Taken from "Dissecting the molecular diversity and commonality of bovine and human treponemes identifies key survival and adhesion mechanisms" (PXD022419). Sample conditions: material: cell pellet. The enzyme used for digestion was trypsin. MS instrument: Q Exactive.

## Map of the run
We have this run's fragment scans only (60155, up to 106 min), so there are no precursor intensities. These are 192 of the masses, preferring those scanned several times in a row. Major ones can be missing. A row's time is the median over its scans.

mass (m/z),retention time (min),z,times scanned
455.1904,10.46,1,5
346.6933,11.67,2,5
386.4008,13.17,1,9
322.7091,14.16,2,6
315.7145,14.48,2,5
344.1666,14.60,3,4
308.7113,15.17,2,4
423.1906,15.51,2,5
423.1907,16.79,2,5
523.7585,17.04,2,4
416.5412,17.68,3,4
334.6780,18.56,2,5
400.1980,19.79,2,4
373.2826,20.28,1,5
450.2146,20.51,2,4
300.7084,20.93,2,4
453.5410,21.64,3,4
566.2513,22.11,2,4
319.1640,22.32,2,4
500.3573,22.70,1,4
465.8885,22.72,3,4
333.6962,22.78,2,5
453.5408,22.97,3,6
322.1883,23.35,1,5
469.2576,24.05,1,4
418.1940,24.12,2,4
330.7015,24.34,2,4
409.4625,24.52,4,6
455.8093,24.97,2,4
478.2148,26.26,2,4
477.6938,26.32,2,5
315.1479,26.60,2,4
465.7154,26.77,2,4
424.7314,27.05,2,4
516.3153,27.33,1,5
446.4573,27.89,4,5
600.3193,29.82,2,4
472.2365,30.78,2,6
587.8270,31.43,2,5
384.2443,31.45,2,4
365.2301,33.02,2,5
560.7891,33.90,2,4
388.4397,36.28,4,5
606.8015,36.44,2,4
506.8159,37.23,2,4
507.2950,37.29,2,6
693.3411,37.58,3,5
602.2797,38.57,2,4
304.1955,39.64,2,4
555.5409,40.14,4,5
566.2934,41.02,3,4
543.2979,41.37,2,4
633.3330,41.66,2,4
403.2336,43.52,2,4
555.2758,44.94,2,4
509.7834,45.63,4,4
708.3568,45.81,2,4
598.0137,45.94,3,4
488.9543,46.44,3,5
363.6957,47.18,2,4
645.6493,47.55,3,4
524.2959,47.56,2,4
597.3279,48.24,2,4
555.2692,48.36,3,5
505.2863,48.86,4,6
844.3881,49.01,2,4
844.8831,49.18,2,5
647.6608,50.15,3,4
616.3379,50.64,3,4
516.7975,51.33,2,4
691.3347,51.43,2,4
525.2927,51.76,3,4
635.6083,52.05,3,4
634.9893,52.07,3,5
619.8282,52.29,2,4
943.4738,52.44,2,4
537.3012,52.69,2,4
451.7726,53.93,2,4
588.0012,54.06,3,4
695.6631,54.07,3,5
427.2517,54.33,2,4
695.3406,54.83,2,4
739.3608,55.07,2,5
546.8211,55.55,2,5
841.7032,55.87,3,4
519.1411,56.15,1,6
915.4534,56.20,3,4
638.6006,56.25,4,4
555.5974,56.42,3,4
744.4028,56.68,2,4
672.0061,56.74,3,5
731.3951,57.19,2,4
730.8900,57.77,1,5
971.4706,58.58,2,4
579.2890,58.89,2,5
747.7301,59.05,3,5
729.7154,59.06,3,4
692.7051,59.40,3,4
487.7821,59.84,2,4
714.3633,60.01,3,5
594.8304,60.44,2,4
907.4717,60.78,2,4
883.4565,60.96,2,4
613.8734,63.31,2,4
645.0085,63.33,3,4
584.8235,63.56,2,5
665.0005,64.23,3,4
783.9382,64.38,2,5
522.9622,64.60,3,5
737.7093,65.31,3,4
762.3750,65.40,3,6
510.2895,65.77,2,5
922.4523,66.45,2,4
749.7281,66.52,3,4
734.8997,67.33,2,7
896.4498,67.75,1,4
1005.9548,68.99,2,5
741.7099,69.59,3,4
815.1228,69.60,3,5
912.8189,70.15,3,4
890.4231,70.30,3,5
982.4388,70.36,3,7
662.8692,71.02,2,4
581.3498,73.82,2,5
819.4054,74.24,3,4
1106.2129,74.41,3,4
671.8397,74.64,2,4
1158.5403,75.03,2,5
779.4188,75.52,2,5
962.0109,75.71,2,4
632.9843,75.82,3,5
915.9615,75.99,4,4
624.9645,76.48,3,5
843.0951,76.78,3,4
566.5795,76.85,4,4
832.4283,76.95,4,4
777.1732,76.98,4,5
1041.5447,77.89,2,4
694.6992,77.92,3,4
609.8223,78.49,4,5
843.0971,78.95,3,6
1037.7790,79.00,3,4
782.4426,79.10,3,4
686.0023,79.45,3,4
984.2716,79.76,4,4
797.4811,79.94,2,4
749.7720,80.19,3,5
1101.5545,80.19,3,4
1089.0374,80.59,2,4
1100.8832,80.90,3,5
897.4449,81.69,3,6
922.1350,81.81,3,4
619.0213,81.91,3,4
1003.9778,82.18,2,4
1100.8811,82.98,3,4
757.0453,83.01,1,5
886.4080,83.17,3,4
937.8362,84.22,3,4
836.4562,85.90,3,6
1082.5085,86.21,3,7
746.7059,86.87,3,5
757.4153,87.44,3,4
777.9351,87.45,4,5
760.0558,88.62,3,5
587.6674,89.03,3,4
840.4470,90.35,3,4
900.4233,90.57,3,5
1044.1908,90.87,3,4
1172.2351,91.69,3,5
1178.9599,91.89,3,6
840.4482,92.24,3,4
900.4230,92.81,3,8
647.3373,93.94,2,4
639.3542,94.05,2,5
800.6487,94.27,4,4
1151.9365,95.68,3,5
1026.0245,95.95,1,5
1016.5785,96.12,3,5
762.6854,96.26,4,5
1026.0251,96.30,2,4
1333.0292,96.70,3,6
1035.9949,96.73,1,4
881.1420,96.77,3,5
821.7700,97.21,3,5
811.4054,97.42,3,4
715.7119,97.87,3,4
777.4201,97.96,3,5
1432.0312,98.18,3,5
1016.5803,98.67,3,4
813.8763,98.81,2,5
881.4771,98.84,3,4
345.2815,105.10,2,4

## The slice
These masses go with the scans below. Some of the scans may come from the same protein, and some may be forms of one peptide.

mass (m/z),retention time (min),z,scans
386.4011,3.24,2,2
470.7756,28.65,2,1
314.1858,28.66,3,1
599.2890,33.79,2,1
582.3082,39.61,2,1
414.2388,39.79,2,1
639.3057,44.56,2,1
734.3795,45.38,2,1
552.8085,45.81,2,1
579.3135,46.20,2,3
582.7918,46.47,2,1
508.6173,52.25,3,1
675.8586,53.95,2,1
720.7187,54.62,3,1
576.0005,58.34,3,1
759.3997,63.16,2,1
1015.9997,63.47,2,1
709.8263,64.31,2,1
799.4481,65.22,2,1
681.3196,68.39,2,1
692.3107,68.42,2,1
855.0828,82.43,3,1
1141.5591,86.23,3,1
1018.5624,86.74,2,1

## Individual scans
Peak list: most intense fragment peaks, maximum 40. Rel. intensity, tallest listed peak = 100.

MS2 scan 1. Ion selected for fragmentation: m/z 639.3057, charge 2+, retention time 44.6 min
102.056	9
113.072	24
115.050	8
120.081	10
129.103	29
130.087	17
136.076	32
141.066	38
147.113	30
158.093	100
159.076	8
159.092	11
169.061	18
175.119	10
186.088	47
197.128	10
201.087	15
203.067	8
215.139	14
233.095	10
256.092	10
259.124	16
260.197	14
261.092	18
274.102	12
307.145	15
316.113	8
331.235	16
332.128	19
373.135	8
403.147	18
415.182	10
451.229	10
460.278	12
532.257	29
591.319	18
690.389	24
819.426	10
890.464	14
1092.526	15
Matched peaks:
147.113	y1
260.197	y2
331.235	y3
460.278	y4
591.319	y5
690.389	y6
819.426	y7
890.464	y8
1092.526	y10
186.088	b2
129.103	y1-H2O
130.087	y1-NH3
169.061	b2-NH3
256.092	b3-NH3
158.093	a2
141.066	internal AS-H2O
159.076	internal AS
201.087	internal AE
203.067	internal SD
233.095	internal ME-CO
261.092	internal ME
274.102	internal ASD
316.113	internal DAE
332.128	internal MEA
403.147	internal SDAE
415.182	internal DAEV
102.056	E immonium
Best hit: NASDAEVMEALK (secure, 99%)
Protein: ABC transporter ATP-binding protein (FUT82_03050, A0AAE6IRS6, Treponema phagedenis)

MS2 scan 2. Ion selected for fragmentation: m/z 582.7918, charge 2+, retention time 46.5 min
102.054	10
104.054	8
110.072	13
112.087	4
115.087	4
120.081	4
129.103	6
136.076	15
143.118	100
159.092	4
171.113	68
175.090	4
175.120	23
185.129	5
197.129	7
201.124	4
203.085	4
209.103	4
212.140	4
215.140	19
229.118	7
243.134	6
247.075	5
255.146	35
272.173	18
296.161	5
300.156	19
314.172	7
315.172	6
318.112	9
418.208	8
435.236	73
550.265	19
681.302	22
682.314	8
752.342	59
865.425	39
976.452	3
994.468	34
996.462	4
Matched peaks:
175.120	y1
272.173	y2
435.236	y3
550.265	y4
681.302	y5
752.342	y6
865.425	y7
994.468	y8
171.113	b2
300.156	b3
255.146	y2-NH3
418.208	y3-NH3
976.452	y8-H2O
143.118	a2
175.090	internal AM-CO
185.129	internal LA
201.124	internal VE-CO
203.085	internal AM
215.140	internal EL-CO
229.118	internal VE
243.134	internal EL
247.075	internal MD
296.161	internal ELA-H2O
314.172	internal ELA
318.112	internal AMD
102.054	E immonium
104.054	M immonium
112.087	R-NH3 immonium
136.076	Y immonium
Best hit: AVELAMDYPR (secure, 99%)
Protein: ABC transporter, solute-binding protein (FUT82_03370, A0A0B7GUR3, Treponema phagedenis)

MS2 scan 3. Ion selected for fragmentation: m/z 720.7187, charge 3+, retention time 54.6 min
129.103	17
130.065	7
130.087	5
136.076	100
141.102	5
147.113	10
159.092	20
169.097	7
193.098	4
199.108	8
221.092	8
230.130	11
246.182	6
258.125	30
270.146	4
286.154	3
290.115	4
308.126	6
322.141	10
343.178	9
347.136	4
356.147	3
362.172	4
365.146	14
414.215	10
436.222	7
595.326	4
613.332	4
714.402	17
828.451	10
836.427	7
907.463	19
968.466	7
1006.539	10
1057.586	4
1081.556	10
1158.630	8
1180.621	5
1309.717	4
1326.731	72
Matched peaks:
147.113	y1
246.182	y2
714.402	y6
828.451	y7
1057.586	y9
1158.630	y10
1326.731	y12
308.126	b3
365.146	b4
129.103	y1-H2O
130.087	y1-NH3
1309.717	y12-NH3
290.115	b3-H2O
347.136	b4-H2O
141.102	internal PA-CO
169.097	internal PA
193.098	internal GY-CO
221.092	internal GY
230.130	internal WA-CO
258.125	internal WA
270.146	internal PAT
286.154	internal VW
343.178	internal GVW
356.147	internal PEE
414.215	internal GVWA
613.332	internal PATTKN
136.076	Y immonium
159.092	W immonium
Best hit: SGYGVWAIPATTKNPEEIVK (probable, 90%)
Protein: ABC transporter, solute-binding protein (FUT82_03370, A0A0B7GUR3, Treponema phagedenis)
Another precursor seems to contribute: SAYLVAAENAIYR (2+), giving b3 322.141, y7 836.427, y8 907.463, y9 1006.539

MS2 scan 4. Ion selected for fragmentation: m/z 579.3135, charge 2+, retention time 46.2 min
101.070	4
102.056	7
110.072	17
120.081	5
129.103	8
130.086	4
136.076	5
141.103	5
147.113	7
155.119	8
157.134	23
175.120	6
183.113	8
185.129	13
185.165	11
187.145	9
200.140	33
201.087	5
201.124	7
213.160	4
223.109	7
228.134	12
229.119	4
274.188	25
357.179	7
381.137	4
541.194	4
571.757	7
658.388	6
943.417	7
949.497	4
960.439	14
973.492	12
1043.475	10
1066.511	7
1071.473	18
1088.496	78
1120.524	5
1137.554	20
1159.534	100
Matched peaks:
175.120	y1
274.188	y2
658.388	y6
973.492	y9
185.129	b2
157.134	a2
102.056	E immonium
Best hit: AIAEDLGVDVR (probable, 90%)
Protein: ABC transporter, solute-binding protein (FUT82_03370, A0A0B7GUR3, Treponema phagedenis)

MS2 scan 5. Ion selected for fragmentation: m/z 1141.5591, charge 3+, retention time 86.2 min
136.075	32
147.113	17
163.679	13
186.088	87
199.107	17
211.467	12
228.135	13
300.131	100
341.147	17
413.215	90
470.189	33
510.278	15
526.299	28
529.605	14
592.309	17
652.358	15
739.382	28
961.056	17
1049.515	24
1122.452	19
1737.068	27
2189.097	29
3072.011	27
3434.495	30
Matched peaks:
147.113	y1
592.309	y5
739.382	y6
186.088	b2
300.131	b3
413.215	b4
526.299	b5
1049.515	y9-NH3
228.135	internal NI
341.147	internal PEN
470.189	internal PENE
136.075	Y immonium
Best hit: NANIIILDEASAAADPENEYEIQQAFSNLMK (uncertain, 60%)
Protein: ABC transporter ATP-binding protein (FUT82_03050, A0AAE6IRS6, Treponema phagedenis), if the peptide is right

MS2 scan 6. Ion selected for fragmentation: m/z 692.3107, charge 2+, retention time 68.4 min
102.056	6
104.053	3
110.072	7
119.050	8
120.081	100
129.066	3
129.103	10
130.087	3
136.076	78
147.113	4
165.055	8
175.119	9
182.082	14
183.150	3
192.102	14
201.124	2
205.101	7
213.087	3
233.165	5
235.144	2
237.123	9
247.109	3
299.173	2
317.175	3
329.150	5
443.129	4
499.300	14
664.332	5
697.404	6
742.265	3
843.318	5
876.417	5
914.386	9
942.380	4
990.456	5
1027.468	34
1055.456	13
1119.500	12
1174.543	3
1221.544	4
Matched peaks:
182.082	y1
329.150	y2
876.417	y7
990.456	y8
1119.500	y9
742.265	b6
843.318	b7
942.380	b8
1055.456	b9
247.109	b2-H2O
237.123	a2
914.386	a8
1027.468	a9
201.124	internal TV
102.056	E immonium
120.081	F immonium
136.076	Y immonium
Best hit: YTENPDTVLFY + a sodium ion in place of a proton (+21.982 Da) (site open) (probable, 90%)
Protein: ABC transporter, solute-binding protein (FUT82_03370, A0A0B7GUR3, Treponema phagedenis)

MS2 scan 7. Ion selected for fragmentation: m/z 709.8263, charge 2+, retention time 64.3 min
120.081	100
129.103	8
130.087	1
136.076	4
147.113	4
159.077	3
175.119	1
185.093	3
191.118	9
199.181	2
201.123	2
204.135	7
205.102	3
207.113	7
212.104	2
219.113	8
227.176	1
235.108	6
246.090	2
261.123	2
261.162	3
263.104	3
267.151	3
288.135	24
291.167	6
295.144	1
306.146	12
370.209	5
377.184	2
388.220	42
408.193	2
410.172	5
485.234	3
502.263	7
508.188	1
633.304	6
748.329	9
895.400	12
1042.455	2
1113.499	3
Matched peaks:
147.113	y1
204.135	y2
291.167	y3
388.220	y4
502.263	y5
633.304	y6
748.329	y7
895.400	y8
1113.499	y10
159.077	b2
306.146	b3
377.184	b4
129.103	y1-H2O
130.087	y1-NH3
370.209	y4-H2O
485.234	y5-NH3
288.135	b3-H2O
185.093	internal PS
191.118	internal FA-CO
207.113	internal SF-CO
212.104	internal NP
219.113	internal FA
235.108	internal SF
246.090	internal MN
263.104	internal FD
267.151	internal FF-CO
295.144	internal FF
410.172	internal FFD
508.188	internal FDMN
120.081	F immonium
Best hit: ASFAFFDMNPSGK (secure, 99%)
Protein: ABC transporter ATP-binding protein (FUT82_03050, A0AAE6IRS6, Treponema phagedenis)

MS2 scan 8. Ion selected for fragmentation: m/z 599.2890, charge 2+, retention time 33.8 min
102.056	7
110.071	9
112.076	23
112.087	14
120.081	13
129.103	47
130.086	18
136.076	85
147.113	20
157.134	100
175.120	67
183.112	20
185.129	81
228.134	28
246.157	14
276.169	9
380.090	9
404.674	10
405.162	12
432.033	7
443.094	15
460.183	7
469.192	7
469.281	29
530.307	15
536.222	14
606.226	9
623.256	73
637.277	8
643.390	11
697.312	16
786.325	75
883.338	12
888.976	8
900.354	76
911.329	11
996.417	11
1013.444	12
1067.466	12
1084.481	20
Matched peaks:
175.120	y1
536.222	y4
623.256	y5
786.325	y6
900.354	y7
1013.444	y8
1084.481	y9
185.129	b2
405.162	y3-NH3
606.226	y5-NH3
883.338	y7-NH3
996.417	y8-NH3
1067.466	y9-NH3
157.134	a2
228.134	internal LN
112.087	R-NH3 immonium
136.076	Y immonium
Best hit: LALNYSNSC[Carbamidomethyl]R (secure, 99%)
Protein: ABC transporter ATP-binding protein (FUT82_03050, A0AAE6IRS6, Treponema phagedenis)

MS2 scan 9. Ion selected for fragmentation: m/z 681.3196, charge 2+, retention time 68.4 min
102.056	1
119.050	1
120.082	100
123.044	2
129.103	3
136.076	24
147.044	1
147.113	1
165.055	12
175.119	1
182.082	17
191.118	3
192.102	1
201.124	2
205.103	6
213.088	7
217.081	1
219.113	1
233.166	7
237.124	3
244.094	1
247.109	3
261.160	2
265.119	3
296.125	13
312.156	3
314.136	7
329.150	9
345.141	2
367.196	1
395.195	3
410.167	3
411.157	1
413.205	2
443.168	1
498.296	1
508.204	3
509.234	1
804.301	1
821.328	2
Relative to scan 6, the neutral mass is about 21.98 Da lighter. Recurring here: scan 6's y1 and y2. Moved by the same mass: scan 6's b7 to 821.328.
Matched peaks:
182.082	y1
329.150	y2
265.119	b2
508.204	b4
821.328	b7
247.109	b2-H2O
804.301	b7-NH3
237.124	a2
201.124	internal TV
213.088	internal PD
217.081	internal DT
233.166	internal LF-CO
244.094	internal EN
261.160	internal LF
296.125	internal PDT-H2O
314.136	internal PDT
345.141	internal TEN
413.205	internal PDTV
102.056	E immonium
120.082	F immonium
136.076	Y immonium
Best hit: YTENPDTVLFY (secure, 99%)
Protein: ABC transporter, solute-binding protein (FUT82_03370, A0A0B7GUR3, Treponema phagedenis)

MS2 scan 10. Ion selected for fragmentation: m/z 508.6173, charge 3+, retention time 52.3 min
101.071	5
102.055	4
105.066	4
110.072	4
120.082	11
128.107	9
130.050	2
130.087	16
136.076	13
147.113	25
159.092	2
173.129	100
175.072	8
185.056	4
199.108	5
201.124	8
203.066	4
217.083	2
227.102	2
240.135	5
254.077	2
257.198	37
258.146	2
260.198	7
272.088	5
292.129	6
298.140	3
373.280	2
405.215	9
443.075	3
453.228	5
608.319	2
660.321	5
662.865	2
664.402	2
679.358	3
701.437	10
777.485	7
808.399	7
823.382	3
Matched peaks:
147.113	y1
260.198	y2
373.280	y3
664.402	y5
777.485	y6
201.124	b2
130.087	y1-NH3
298.140	b3-H2O
173.129	a2
175.072	internal SS
185.056	internal DS-H2O
203.066	internal DS
217.083	internal SE
240.135	internal EK-H2O
258.146	internal EK
292.129	internal YQ
405.215	internal LYQ
101.071	Q immonium
102.055	E immonium
136.076	Y immonium
Best hit: SIDSSEKLYQLLK (secure, 99%)
Protein: ABC transporter, solute-binding protein (FUT82_03370, A0A0B7GUR3, Treponema phagedenis)

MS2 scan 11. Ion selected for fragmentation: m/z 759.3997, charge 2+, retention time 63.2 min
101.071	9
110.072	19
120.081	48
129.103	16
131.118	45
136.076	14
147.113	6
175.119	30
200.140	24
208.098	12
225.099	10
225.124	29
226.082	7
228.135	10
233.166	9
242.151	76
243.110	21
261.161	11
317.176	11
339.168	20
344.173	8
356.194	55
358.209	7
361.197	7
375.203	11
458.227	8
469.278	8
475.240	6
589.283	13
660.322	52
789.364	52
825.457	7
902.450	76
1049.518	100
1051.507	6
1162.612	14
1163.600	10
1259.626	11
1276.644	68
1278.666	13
Matched peaks:
175.119	y1
361.197	y2
475.240	y3
589.283	y4
660.322	y5
789.364	y6
902.450	y7
1049.518	y8
1162.612	y9
1276.644	y10
242.151	b2
356.194	b3
469.278	b4
344.173	y2-NH3
1259.626	y10-NH3
225.124	b2-NH3
339.168	b3-NH3
200.140	internal NL-CO
228.135	internal NL
233.166	internal LF-CO
243.110	internal QN
261.161	internal LF
375.203	internal NLF
101.071	Q immonium
120.081	F immonium
Best hit: LQNLFLEANNWR (secure, 99%)
Protein: ABC transporter ATP-binding protein (FUT82_03050, A0AAE6IRS6, Treponema phagedenis)

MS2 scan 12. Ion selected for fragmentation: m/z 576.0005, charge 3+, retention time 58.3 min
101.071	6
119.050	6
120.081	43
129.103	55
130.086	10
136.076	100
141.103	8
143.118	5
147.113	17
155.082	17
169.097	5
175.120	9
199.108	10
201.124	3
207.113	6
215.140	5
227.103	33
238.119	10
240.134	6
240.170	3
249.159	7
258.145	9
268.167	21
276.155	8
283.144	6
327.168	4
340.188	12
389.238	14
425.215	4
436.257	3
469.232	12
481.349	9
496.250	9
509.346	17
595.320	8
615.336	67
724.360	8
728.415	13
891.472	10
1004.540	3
Matched peaks:
147.113	y1
276.155	y2
389.238	y3
615.336	y5
728.415	y6
891.472	y7
509.346	b5
129.103	y1-H2O
130.086	y1-NH3
258.145	y2-H2O
481.349	a5
141.103	internal PA-CO
155.082	internal PG
169.097	internal PA
199.108	internal PE-CO
227.103	internal PE
268.167	internal IPG
327.168	internal PASA
340.188	internal LPE
436.257	internal PGLPA
469.232	internal PELE
136.076	Y immonium
Best hit: KIPGLPASAYLPELEK (probable, 90%)
Protein: ABC transporter, solute-binding protein (FUT82_03370, A0A0B7GUR3, Treponema phagedenis)

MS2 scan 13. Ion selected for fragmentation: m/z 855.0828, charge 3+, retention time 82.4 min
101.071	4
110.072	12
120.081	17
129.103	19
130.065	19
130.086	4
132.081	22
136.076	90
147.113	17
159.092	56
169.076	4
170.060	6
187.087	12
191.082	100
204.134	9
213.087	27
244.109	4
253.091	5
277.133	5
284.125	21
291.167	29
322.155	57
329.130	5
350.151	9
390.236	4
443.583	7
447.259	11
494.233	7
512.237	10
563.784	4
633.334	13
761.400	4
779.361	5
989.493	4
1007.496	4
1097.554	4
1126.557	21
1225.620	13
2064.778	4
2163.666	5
Matched peaks:
147.113	y1
204.134	y2
291.167	y3
390.236	y4
447.259	y5
633.334	y6
761.400	y7
989.493	y9
1126.557	y10
563.784	y10²⁺
1225.620	y11
350.151	b2
129.103	y1-H2O
130.086	y1-NH3
322.155	a2
213.087	internal PD
244.109	internal WG
253.091	internal HD
284.125	internal PDA
494.233	internal HDLQ
512.237	internal PDAID
101.071	Q immonium
110.072	H immonium
136.076	Y immonium
159.092	W immonium
Best hit: YWGGSPDAIDYIVHDLQWGVSGK (probable, 95%)
Protein: ABC transporter, solute-binding protein (FUT82_03370, A0A0B7GUR3, Treponema phagedenis)

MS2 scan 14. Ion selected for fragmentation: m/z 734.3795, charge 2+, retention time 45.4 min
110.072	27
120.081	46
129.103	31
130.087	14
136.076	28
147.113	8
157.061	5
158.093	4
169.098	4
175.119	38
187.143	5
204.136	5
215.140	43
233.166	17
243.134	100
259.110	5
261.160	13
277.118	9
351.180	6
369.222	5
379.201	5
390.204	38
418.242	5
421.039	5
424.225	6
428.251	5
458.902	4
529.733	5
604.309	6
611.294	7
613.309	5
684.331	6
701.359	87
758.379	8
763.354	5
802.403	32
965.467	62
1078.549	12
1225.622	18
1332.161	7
Matched peaks:
175.119	y1
418.242	y3
604.309	y5
701.359	y6
351.180	y6²⁺
802.403	y7
965.467	y8
1078.549	y9
1225.622	y10
613.309	y10²⁺
243.134	b2
390.204	b3
158.093	y1-NH3
684.331	y6-NH3
215.140	a2
233.166	internal FL-CO
259.110	internal EF-H2O
261.160	internal FL
277.118	internal EF
424.225	internal FLY
120.081	F immonium
136.076	Y immonium
Best hit: IEFLYTPGEKDR (secure, 99%)
Protein: ABC transporter, solute-binding protein (FUT82_03370, A0A0B7GUR3, Treponema phagedenis)

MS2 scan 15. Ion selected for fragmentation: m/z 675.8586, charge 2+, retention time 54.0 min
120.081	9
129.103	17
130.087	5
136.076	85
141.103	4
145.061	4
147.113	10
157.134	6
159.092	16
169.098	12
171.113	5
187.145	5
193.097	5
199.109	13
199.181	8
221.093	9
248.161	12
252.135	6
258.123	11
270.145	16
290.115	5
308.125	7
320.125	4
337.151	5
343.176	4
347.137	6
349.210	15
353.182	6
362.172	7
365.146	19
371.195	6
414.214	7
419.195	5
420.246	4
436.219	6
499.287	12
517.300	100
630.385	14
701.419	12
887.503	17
Relative to scan 3, the neutral mass is about 809.43 Da lighter. Recurring here: that scan's b3, b4 and y1. Moved by the same mass: that scan's y9 to 248.161 (y2 here), y12 to 517.300 (y5 here).
Matched peaks:
147.113	y1
248.161	y2
349.210	y3
420.246	y4
517.300	y5
630.385	y6
701.419	y7
887.503	y8
145.061	b2
308.125	b3
365.146	b4
129.103	y1-H2O
130.087	y1-NH3
499.287	y5-H2O
290.115	b3-H2O
347.137	b4-H2O
337.151	a4
141.103	internal PA-CO
169.098	internal PA
193.097	internal GY-CO
221.093	internal GY
252.135	internal PAT-H2O
258.123	internal WA
270.145	internal PAT
343.176	internal GVW
371.195	internal PATT
414.214	internal GVWA
136.076	Y immonium
159.092	W immonium
Best hit: SGYGVWAIPATTK (secure, 99%)
Protein: ABC transporter, solute-binding protein (FUT82_03370, A0A0B7GUR3, Treponema phagedenis)

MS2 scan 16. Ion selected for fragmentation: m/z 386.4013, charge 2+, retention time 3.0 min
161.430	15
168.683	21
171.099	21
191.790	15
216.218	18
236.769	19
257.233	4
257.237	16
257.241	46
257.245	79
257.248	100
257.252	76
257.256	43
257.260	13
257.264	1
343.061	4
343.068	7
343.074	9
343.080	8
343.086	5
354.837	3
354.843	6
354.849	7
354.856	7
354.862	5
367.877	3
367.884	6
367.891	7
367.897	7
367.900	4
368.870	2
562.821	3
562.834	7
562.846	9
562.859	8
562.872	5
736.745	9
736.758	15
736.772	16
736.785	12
Matched peaks: none made
Best hit: unassigned

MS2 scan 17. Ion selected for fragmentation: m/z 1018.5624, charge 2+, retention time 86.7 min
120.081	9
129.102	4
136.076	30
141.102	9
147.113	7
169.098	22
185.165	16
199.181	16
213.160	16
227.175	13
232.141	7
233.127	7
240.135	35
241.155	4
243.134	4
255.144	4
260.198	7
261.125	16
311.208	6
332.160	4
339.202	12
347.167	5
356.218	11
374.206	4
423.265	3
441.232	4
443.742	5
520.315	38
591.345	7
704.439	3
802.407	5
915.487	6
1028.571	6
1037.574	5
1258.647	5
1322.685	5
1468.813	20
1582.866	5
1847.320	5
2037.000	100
Matched peaks:
147.113	y1
260.198	y2
423.265	y3
520.315	y4
591.345	y5
704.439	y6
1037.574	y9
1322.685	y12
213.160	b2
129.102	y1-H2O
185.165	a2
240.135	internal PAA
332.160	internal YPA
339.202	internal PAAV
374.206	internal LYP
120.081	F immonium
136.076	Y immonium
Best hit: VLYPAAVEGVFADLAPYIK (secure, 99%)
Protein: ABC transporter, solute-binding protein (FUT82_03370, A0A0B7GUR3, Treponema phagedenis)

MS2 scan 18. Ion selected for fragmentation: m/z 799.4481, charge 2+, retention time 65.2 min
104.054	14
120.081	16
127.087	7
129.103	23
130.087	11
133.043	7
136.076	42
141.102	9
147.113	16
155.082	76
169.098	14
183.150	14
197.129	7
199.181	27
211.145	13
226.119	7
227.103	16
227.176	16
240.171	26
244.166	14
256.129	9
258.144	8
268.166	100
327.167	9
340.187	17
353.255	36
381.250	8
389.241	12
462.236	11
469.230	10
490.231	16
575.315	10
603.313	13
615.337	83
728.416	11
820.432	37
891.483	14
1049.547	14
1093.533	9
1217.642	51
Against scan 12, the neutral mass is about 128.10 Da lighter. Shared peaks include that scan's y1, y3, y5, y6 and y7. Shifted by that mass: scan 12's b5 to 381.250 (b4 here).
Matched peaks:
147.113	y1
389.241	y3
615.337	y5
728.416	y6
891.483	y7
1049.547	y9
1217.642	y11
211.145	b2
268.166	b3
381.250	b4
129.103	y1-H2O
130.087	y1-NH3
258.144	y2-H2O
183.150	a2
240.171	a3
353.255	a4
127.087	internal PG-CO
141.102	internal PA-CO
155.082	internal PG
169.098	internal PA
227.103	internal PE
256.129	internal PAS
327.167	internal PASA
340.187	internal LPE
469.230	internal PELE
490.231	internal PASAY
603.313	internal PASAYL
136.076	Y immonium
Best hit: IPGLPASAYLPELEK (secure, 99%)
Protein: ABC transporter, solute-binding protein (FUT82_03370, A0A0B7GUR3, Treponema phagedenis)

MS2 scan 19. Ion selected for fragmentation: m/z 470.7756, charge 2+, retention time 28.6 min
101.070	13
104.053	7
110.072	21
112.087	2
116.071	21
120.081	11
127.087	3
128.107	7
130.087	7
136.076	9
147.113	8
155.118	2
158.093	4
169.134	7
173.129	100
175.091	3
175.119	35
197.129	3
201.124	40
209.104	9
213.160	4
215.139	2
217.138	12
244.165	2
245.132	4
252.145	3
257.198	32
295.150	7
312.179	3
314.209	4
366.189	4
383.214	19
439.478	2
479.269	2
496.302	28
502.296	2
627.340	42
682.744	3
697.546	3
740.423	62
Matched peaks:
175.119	y1
312.179	y2
383.214	y3
496.302	y4
627.340	y5
740.423	y6
201.124	b2
314.209	b3
158.093	y1-NH3
295.150	y2-NH3
366.189	y3-NH3
479.269	y4-NH3
173.129	a2
209.104	internal AH
213.160	internal VI
217.138	internal IM-CO
245.132	internal IM
104.053	M immonium
110.072	H immonium
112.087	R-NH3 immonium
Best hit: TVIMIAHR (secure, 98%)
Protein: ABC transporter ATP-binding protein (FUT82_03050, A0AAE6IRS6, Treponema phagedenis)

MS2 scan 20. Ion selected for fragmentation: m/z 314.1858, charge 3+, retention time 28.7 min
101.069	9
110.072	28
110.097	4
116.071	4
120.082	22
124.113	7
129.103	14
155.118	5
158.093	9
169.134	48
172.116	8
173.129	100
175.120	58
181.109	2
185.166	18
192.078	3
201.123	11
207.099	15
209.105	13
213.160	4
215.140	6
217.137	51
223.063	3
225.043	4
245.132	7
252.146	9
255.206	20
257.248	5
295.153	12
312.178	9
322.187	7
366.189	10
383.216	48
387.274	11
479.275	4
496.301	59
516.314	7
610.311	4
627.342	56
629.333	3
The same neutral mass as scan 19, at another charge and at about the same time. Shared peaks include scan 19's b2, y1, y2, y3, y4 and y5.
Matched peaks:
175.120	y1
312.178	y2
383.216	y3
496.301	y4
627.342	y5
201.123	b2
158.093	y1-NH3
295.153	y2-NH3
366.189	y3-NH3
479.275	y4-NH3
610.311	y5-NH3
173.129	a2
181.109	internal AH-CO
185.166	internal VI-CO
209.105	internal AH
213.160	internal VI
217.137	internal IM-CO
245.132	internal IM
322.187	internal IAH
110.072	H immonium
Best hit: TVIMIAHR (secure, 98%)
Protein: ABC transporter ATP-binding protein (FUT82_03050, A0AAE6IRS6, Treponema phagedenis)

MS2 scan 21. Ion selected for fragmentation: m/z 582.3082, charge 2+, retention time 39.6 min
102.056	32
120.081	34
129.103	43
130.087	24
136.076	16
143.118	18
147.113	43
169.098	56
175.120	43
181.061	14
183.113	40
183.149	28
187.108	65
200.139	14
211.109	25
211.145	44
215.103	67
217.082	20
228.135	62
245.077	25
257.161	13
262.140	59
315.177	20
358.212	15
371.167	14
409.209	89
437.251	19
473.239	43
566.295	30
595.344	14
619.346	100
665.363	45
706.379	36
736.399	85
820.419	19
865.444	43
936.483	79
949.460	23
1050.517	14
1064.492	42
Matched peaks:
175.120	y1
437.251	y3
566.295	y4
665.363	y5
736.399	y6
865.444	y7
936.483	y8
1050.517	y9
228.135	b2
257.161	y2-NH3
211.109	b2-NH3
200.139	a2
102.056	E immonium
136.076	Y immonium
Best hit: LNAEAVEYVR (secure, 99%)
Protein: ABC transporter ATP-binding protein (FUT82_03050, A0AAE6IRS6, Treponema phagedenis)
Another precursor seems to contribute: VDENSPLFDK (2+), giving y1 147.113, b2 215.103, y2 262.140, y3 409.209, y5 619.346, y6 706.379, y7 820.419, y8 949.460, y9 1064.492

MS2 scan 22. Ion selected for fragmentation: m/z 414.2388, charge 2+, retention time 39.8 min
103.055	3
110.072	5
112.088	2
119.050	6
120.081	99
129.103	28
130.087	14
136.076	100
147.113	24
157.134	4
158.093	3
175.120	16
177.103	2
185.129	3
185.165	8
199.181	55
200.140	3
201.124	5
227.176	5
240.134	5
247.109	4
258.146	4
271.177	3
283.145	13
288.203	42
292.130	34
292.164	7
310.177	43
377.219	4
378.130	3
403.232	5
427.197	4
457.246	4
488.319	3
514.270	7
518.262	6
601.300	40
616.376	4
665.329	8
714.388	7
Matched peaks:
147.113	y1
310.177	y2
457.246	y3
514.270	y4
601.300	y5
714.388	y6
227.176	b2
129.103	y1-H2O
130.087	y1-NH3
292.164	y2-H2O
199.181	a2
201.124	internal IS
240.134	internal ISG-H2O
258.146	internal ISG
292.130	internal SGF
120.081	F immonium
136.076	Y immonium
Best hit: LISGFYK (secure, 99%)
Protein: ABC transporter ATP-binding protein (FUT82_03050, A0AAE6IRS6, Treponema phagedenis)

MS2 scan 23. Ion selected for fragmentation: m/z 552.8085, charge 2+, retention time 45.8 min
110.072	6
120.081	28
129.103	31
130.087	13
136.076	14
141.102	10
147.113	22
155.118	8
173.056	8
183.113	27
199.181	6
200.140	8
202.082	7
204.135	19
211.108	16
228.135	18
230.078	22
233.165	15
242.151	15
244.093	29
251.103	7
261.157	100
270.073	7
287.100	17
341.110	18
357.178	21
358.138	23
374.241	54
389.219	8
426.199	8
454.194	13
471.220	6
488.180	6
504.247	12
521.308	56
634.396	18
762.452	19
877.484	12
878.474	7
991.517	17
Matched peaks:
147.113	y1
204.135	y2
261.157	y3
374.241	y4
521.308	y5
634.396	y6
762.452	y8
877.484	y9
991.517	y10
228.135	b2
471.220	b5
129.103	y1-H2O
130.087	y1-NH3
211.108	b2-NH3
454.194	b5-NH3
200.140	a2
173.056	internal DG
202.082	internal ND-CO
230.078	internal ND
242.151	internal GAI
244.093	internal DGA
287.100	internal NDG
357.178	internal DGAI
358.138	internal NDGA
389.219	internal GAIF
120.081	F immonium
Best hit: INDGAIFIGGK (secure, 99%)
Protein: ABC transporter ATP-binding protein (FUT82_03050, A0AAE6IRS6, Treponema phagedenis)

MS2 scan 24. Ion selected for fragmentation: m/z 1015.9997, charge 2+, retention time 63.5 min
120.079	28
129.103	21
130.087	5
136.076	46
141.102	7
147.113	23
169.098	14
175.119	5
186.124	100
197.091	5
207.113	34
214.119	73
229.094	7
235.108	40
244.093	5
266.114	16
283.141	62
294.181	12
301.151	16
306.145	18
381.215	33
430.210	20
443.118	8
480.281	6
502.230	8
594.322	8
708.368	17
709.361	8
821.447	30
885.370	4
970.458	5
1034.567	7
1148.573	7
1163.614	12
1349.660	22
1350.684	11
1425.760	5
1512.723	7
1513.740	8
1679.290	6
Matched peaks:
147.113	y1
294.181	y2
381.215	y3
480.281	y4
594.322	y5
708.368	y6
821.447	y7
1034.567	y9
1163.614	y10
1349.660	y12
1512.723	y13
214.119	b2
301.151	b3
129.103	y1-H2O
130.087	y1-NH3
197.091	b2-NH3
283.141	b3-H2O
430.210	b4-H2O
502.230	b5-NH3
186.124	a2
207.113	internal SF-CO
229.094	internal NN
235.108	internal SF
244.093	internal EN
306.145	internal SFA
120.079	F immonium
136.076	Y immonium
Best hit: NVSFAYGEENVLNNVSFK (secure, 99%)
Protein: ABC transporter ATP-binding protein (FUT82_03050, A0AAE6IRS6, Treponema phagedenis)

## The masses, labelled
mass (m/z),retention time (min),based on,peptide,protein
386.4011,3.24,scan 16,unknown,-
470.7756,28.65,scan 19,TVIMIAHR,ABC transporter ATP-binding protein (A0AAE6IRS6)
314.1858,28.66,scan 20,TVIMIAHR,ABC transporter ATP-binding protein (A0AAE6IRS6)
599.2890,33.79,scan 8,LALNYSNSC[Carbamidomethyl]R,ABC transporter ATP-binding protein (A0AAE6IRS6)
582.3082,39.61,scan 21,LNAEAVEYVR,ABC transporter ATP-binding protein (A0AAE6IRS6)
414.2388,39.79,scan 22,LISGFYK,ABC transporter ATP-binding protein (A0AAE6IRS6)
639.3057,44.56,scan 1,NASDAEVMEALK,ABC transporter ATP-binding protein (A0AAE6IRS6)
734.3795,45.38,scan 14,IEFLYTPGEKDR,"ABC transporter, solute-binding protein (A0A0B7GUR3)"
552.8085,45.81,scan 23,INDGAIFIGGK,ABC transporter ATP-binding protein (A0AAE6IRS6)
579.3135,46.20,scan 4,AIAEDLGVDVR,"ABC transporter, solute-binding protein (A0A0B7GUR3)"
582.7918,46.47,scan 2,AVELAMDYPR,"ABC transporter, solute-binding protein (A0A0B7GUR3)"
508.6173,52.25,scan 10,SIDSSEKLYQLLK,"ABC transporter, solute-binding protein (A0A0B7GUR3)"
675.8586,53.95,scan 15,SGYGVWAIPATTK,"ABC transporter, solute-binding protein (A0A0B7GUR3)"
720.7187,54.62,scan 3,SGYGVWAIPATTKNPEEIVK,"ABC transporter, solute-binding protein (A0A0B7GUR3)"
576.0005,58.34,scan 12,KIPGLPASAYLPELEK,"ABC transporter, solute-binding protein (A0A0B7GUR3)"
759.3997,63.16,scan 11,LQNLFLEANNWR,ABC transporter ATP-binding protein (A0AAE6IRS6)
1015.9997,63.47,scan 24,NVSFAYGEENVLNNVSFK,ABC transporter ATP-binding protein (A0AAE6IRS6)
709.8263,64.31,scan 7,ASFAFFDMNPSGK,ABC transporter ATP-binding protein (A0AAE6IRS6)
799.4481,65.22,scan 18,IPGLPASAYLPELEK,"ABC transporter, solute-binding protein (A0A0B7GUR3)"
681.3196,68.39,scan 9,YTENPDTVLFY,"ABC transporter, solute-binding protein (A0A0B7GUR3)"
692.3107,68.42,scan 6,YTENPDTVLFY + a sodium ion in place of a proton (+21.982 Da) (site open),"ABC transporter, solute-binding protein (A0A0B7GUR3)"
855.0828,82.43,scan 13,YWGGSPDAIDYIVHDLQWGVSGK,"ABC transporter, solute-binding protein (A0A0B7GUR3)"
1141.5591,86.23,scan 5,NANIIILDEASAAADPENEYEIQQAFSNLMK (uncertain),"ABC transporter ATP-binding protein (A0AAE6IRS6), if the peptide is right"
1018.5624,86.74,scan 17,VLYPAAVEGVFADLAPYIK,"ABC transporter, solute-binding protein (A0A0B7GUR3)"

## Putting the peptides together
- Scans 1, 7, 8, 11, 19, 20, 21, 22, 23 and 24: 9 peptides of ABC transporter ATP-binding protein (FUT82_03050, A0AAE6IRS6, Treponema phagedenis). These scans cover residues 102-114, 193-202, 230-239, 340-357, 380-397, 435-446, 522-529 and 566-577 of its 581 residues. Scan 5 may belong here too.
- Scans 2, 3, 4, 6, 9, 10, 12, 13, 14, 15, 17 and 18: 11 peptides of ABC transporter, solute-binding protein (FUT82_03370, A0A0B7GUR3, Treponema phagedenis). These scans cover residues 80-91, 121-139, 202-225, 247-269, 364-383, 476-485, 489-504 and 557-567 of its 567 residues.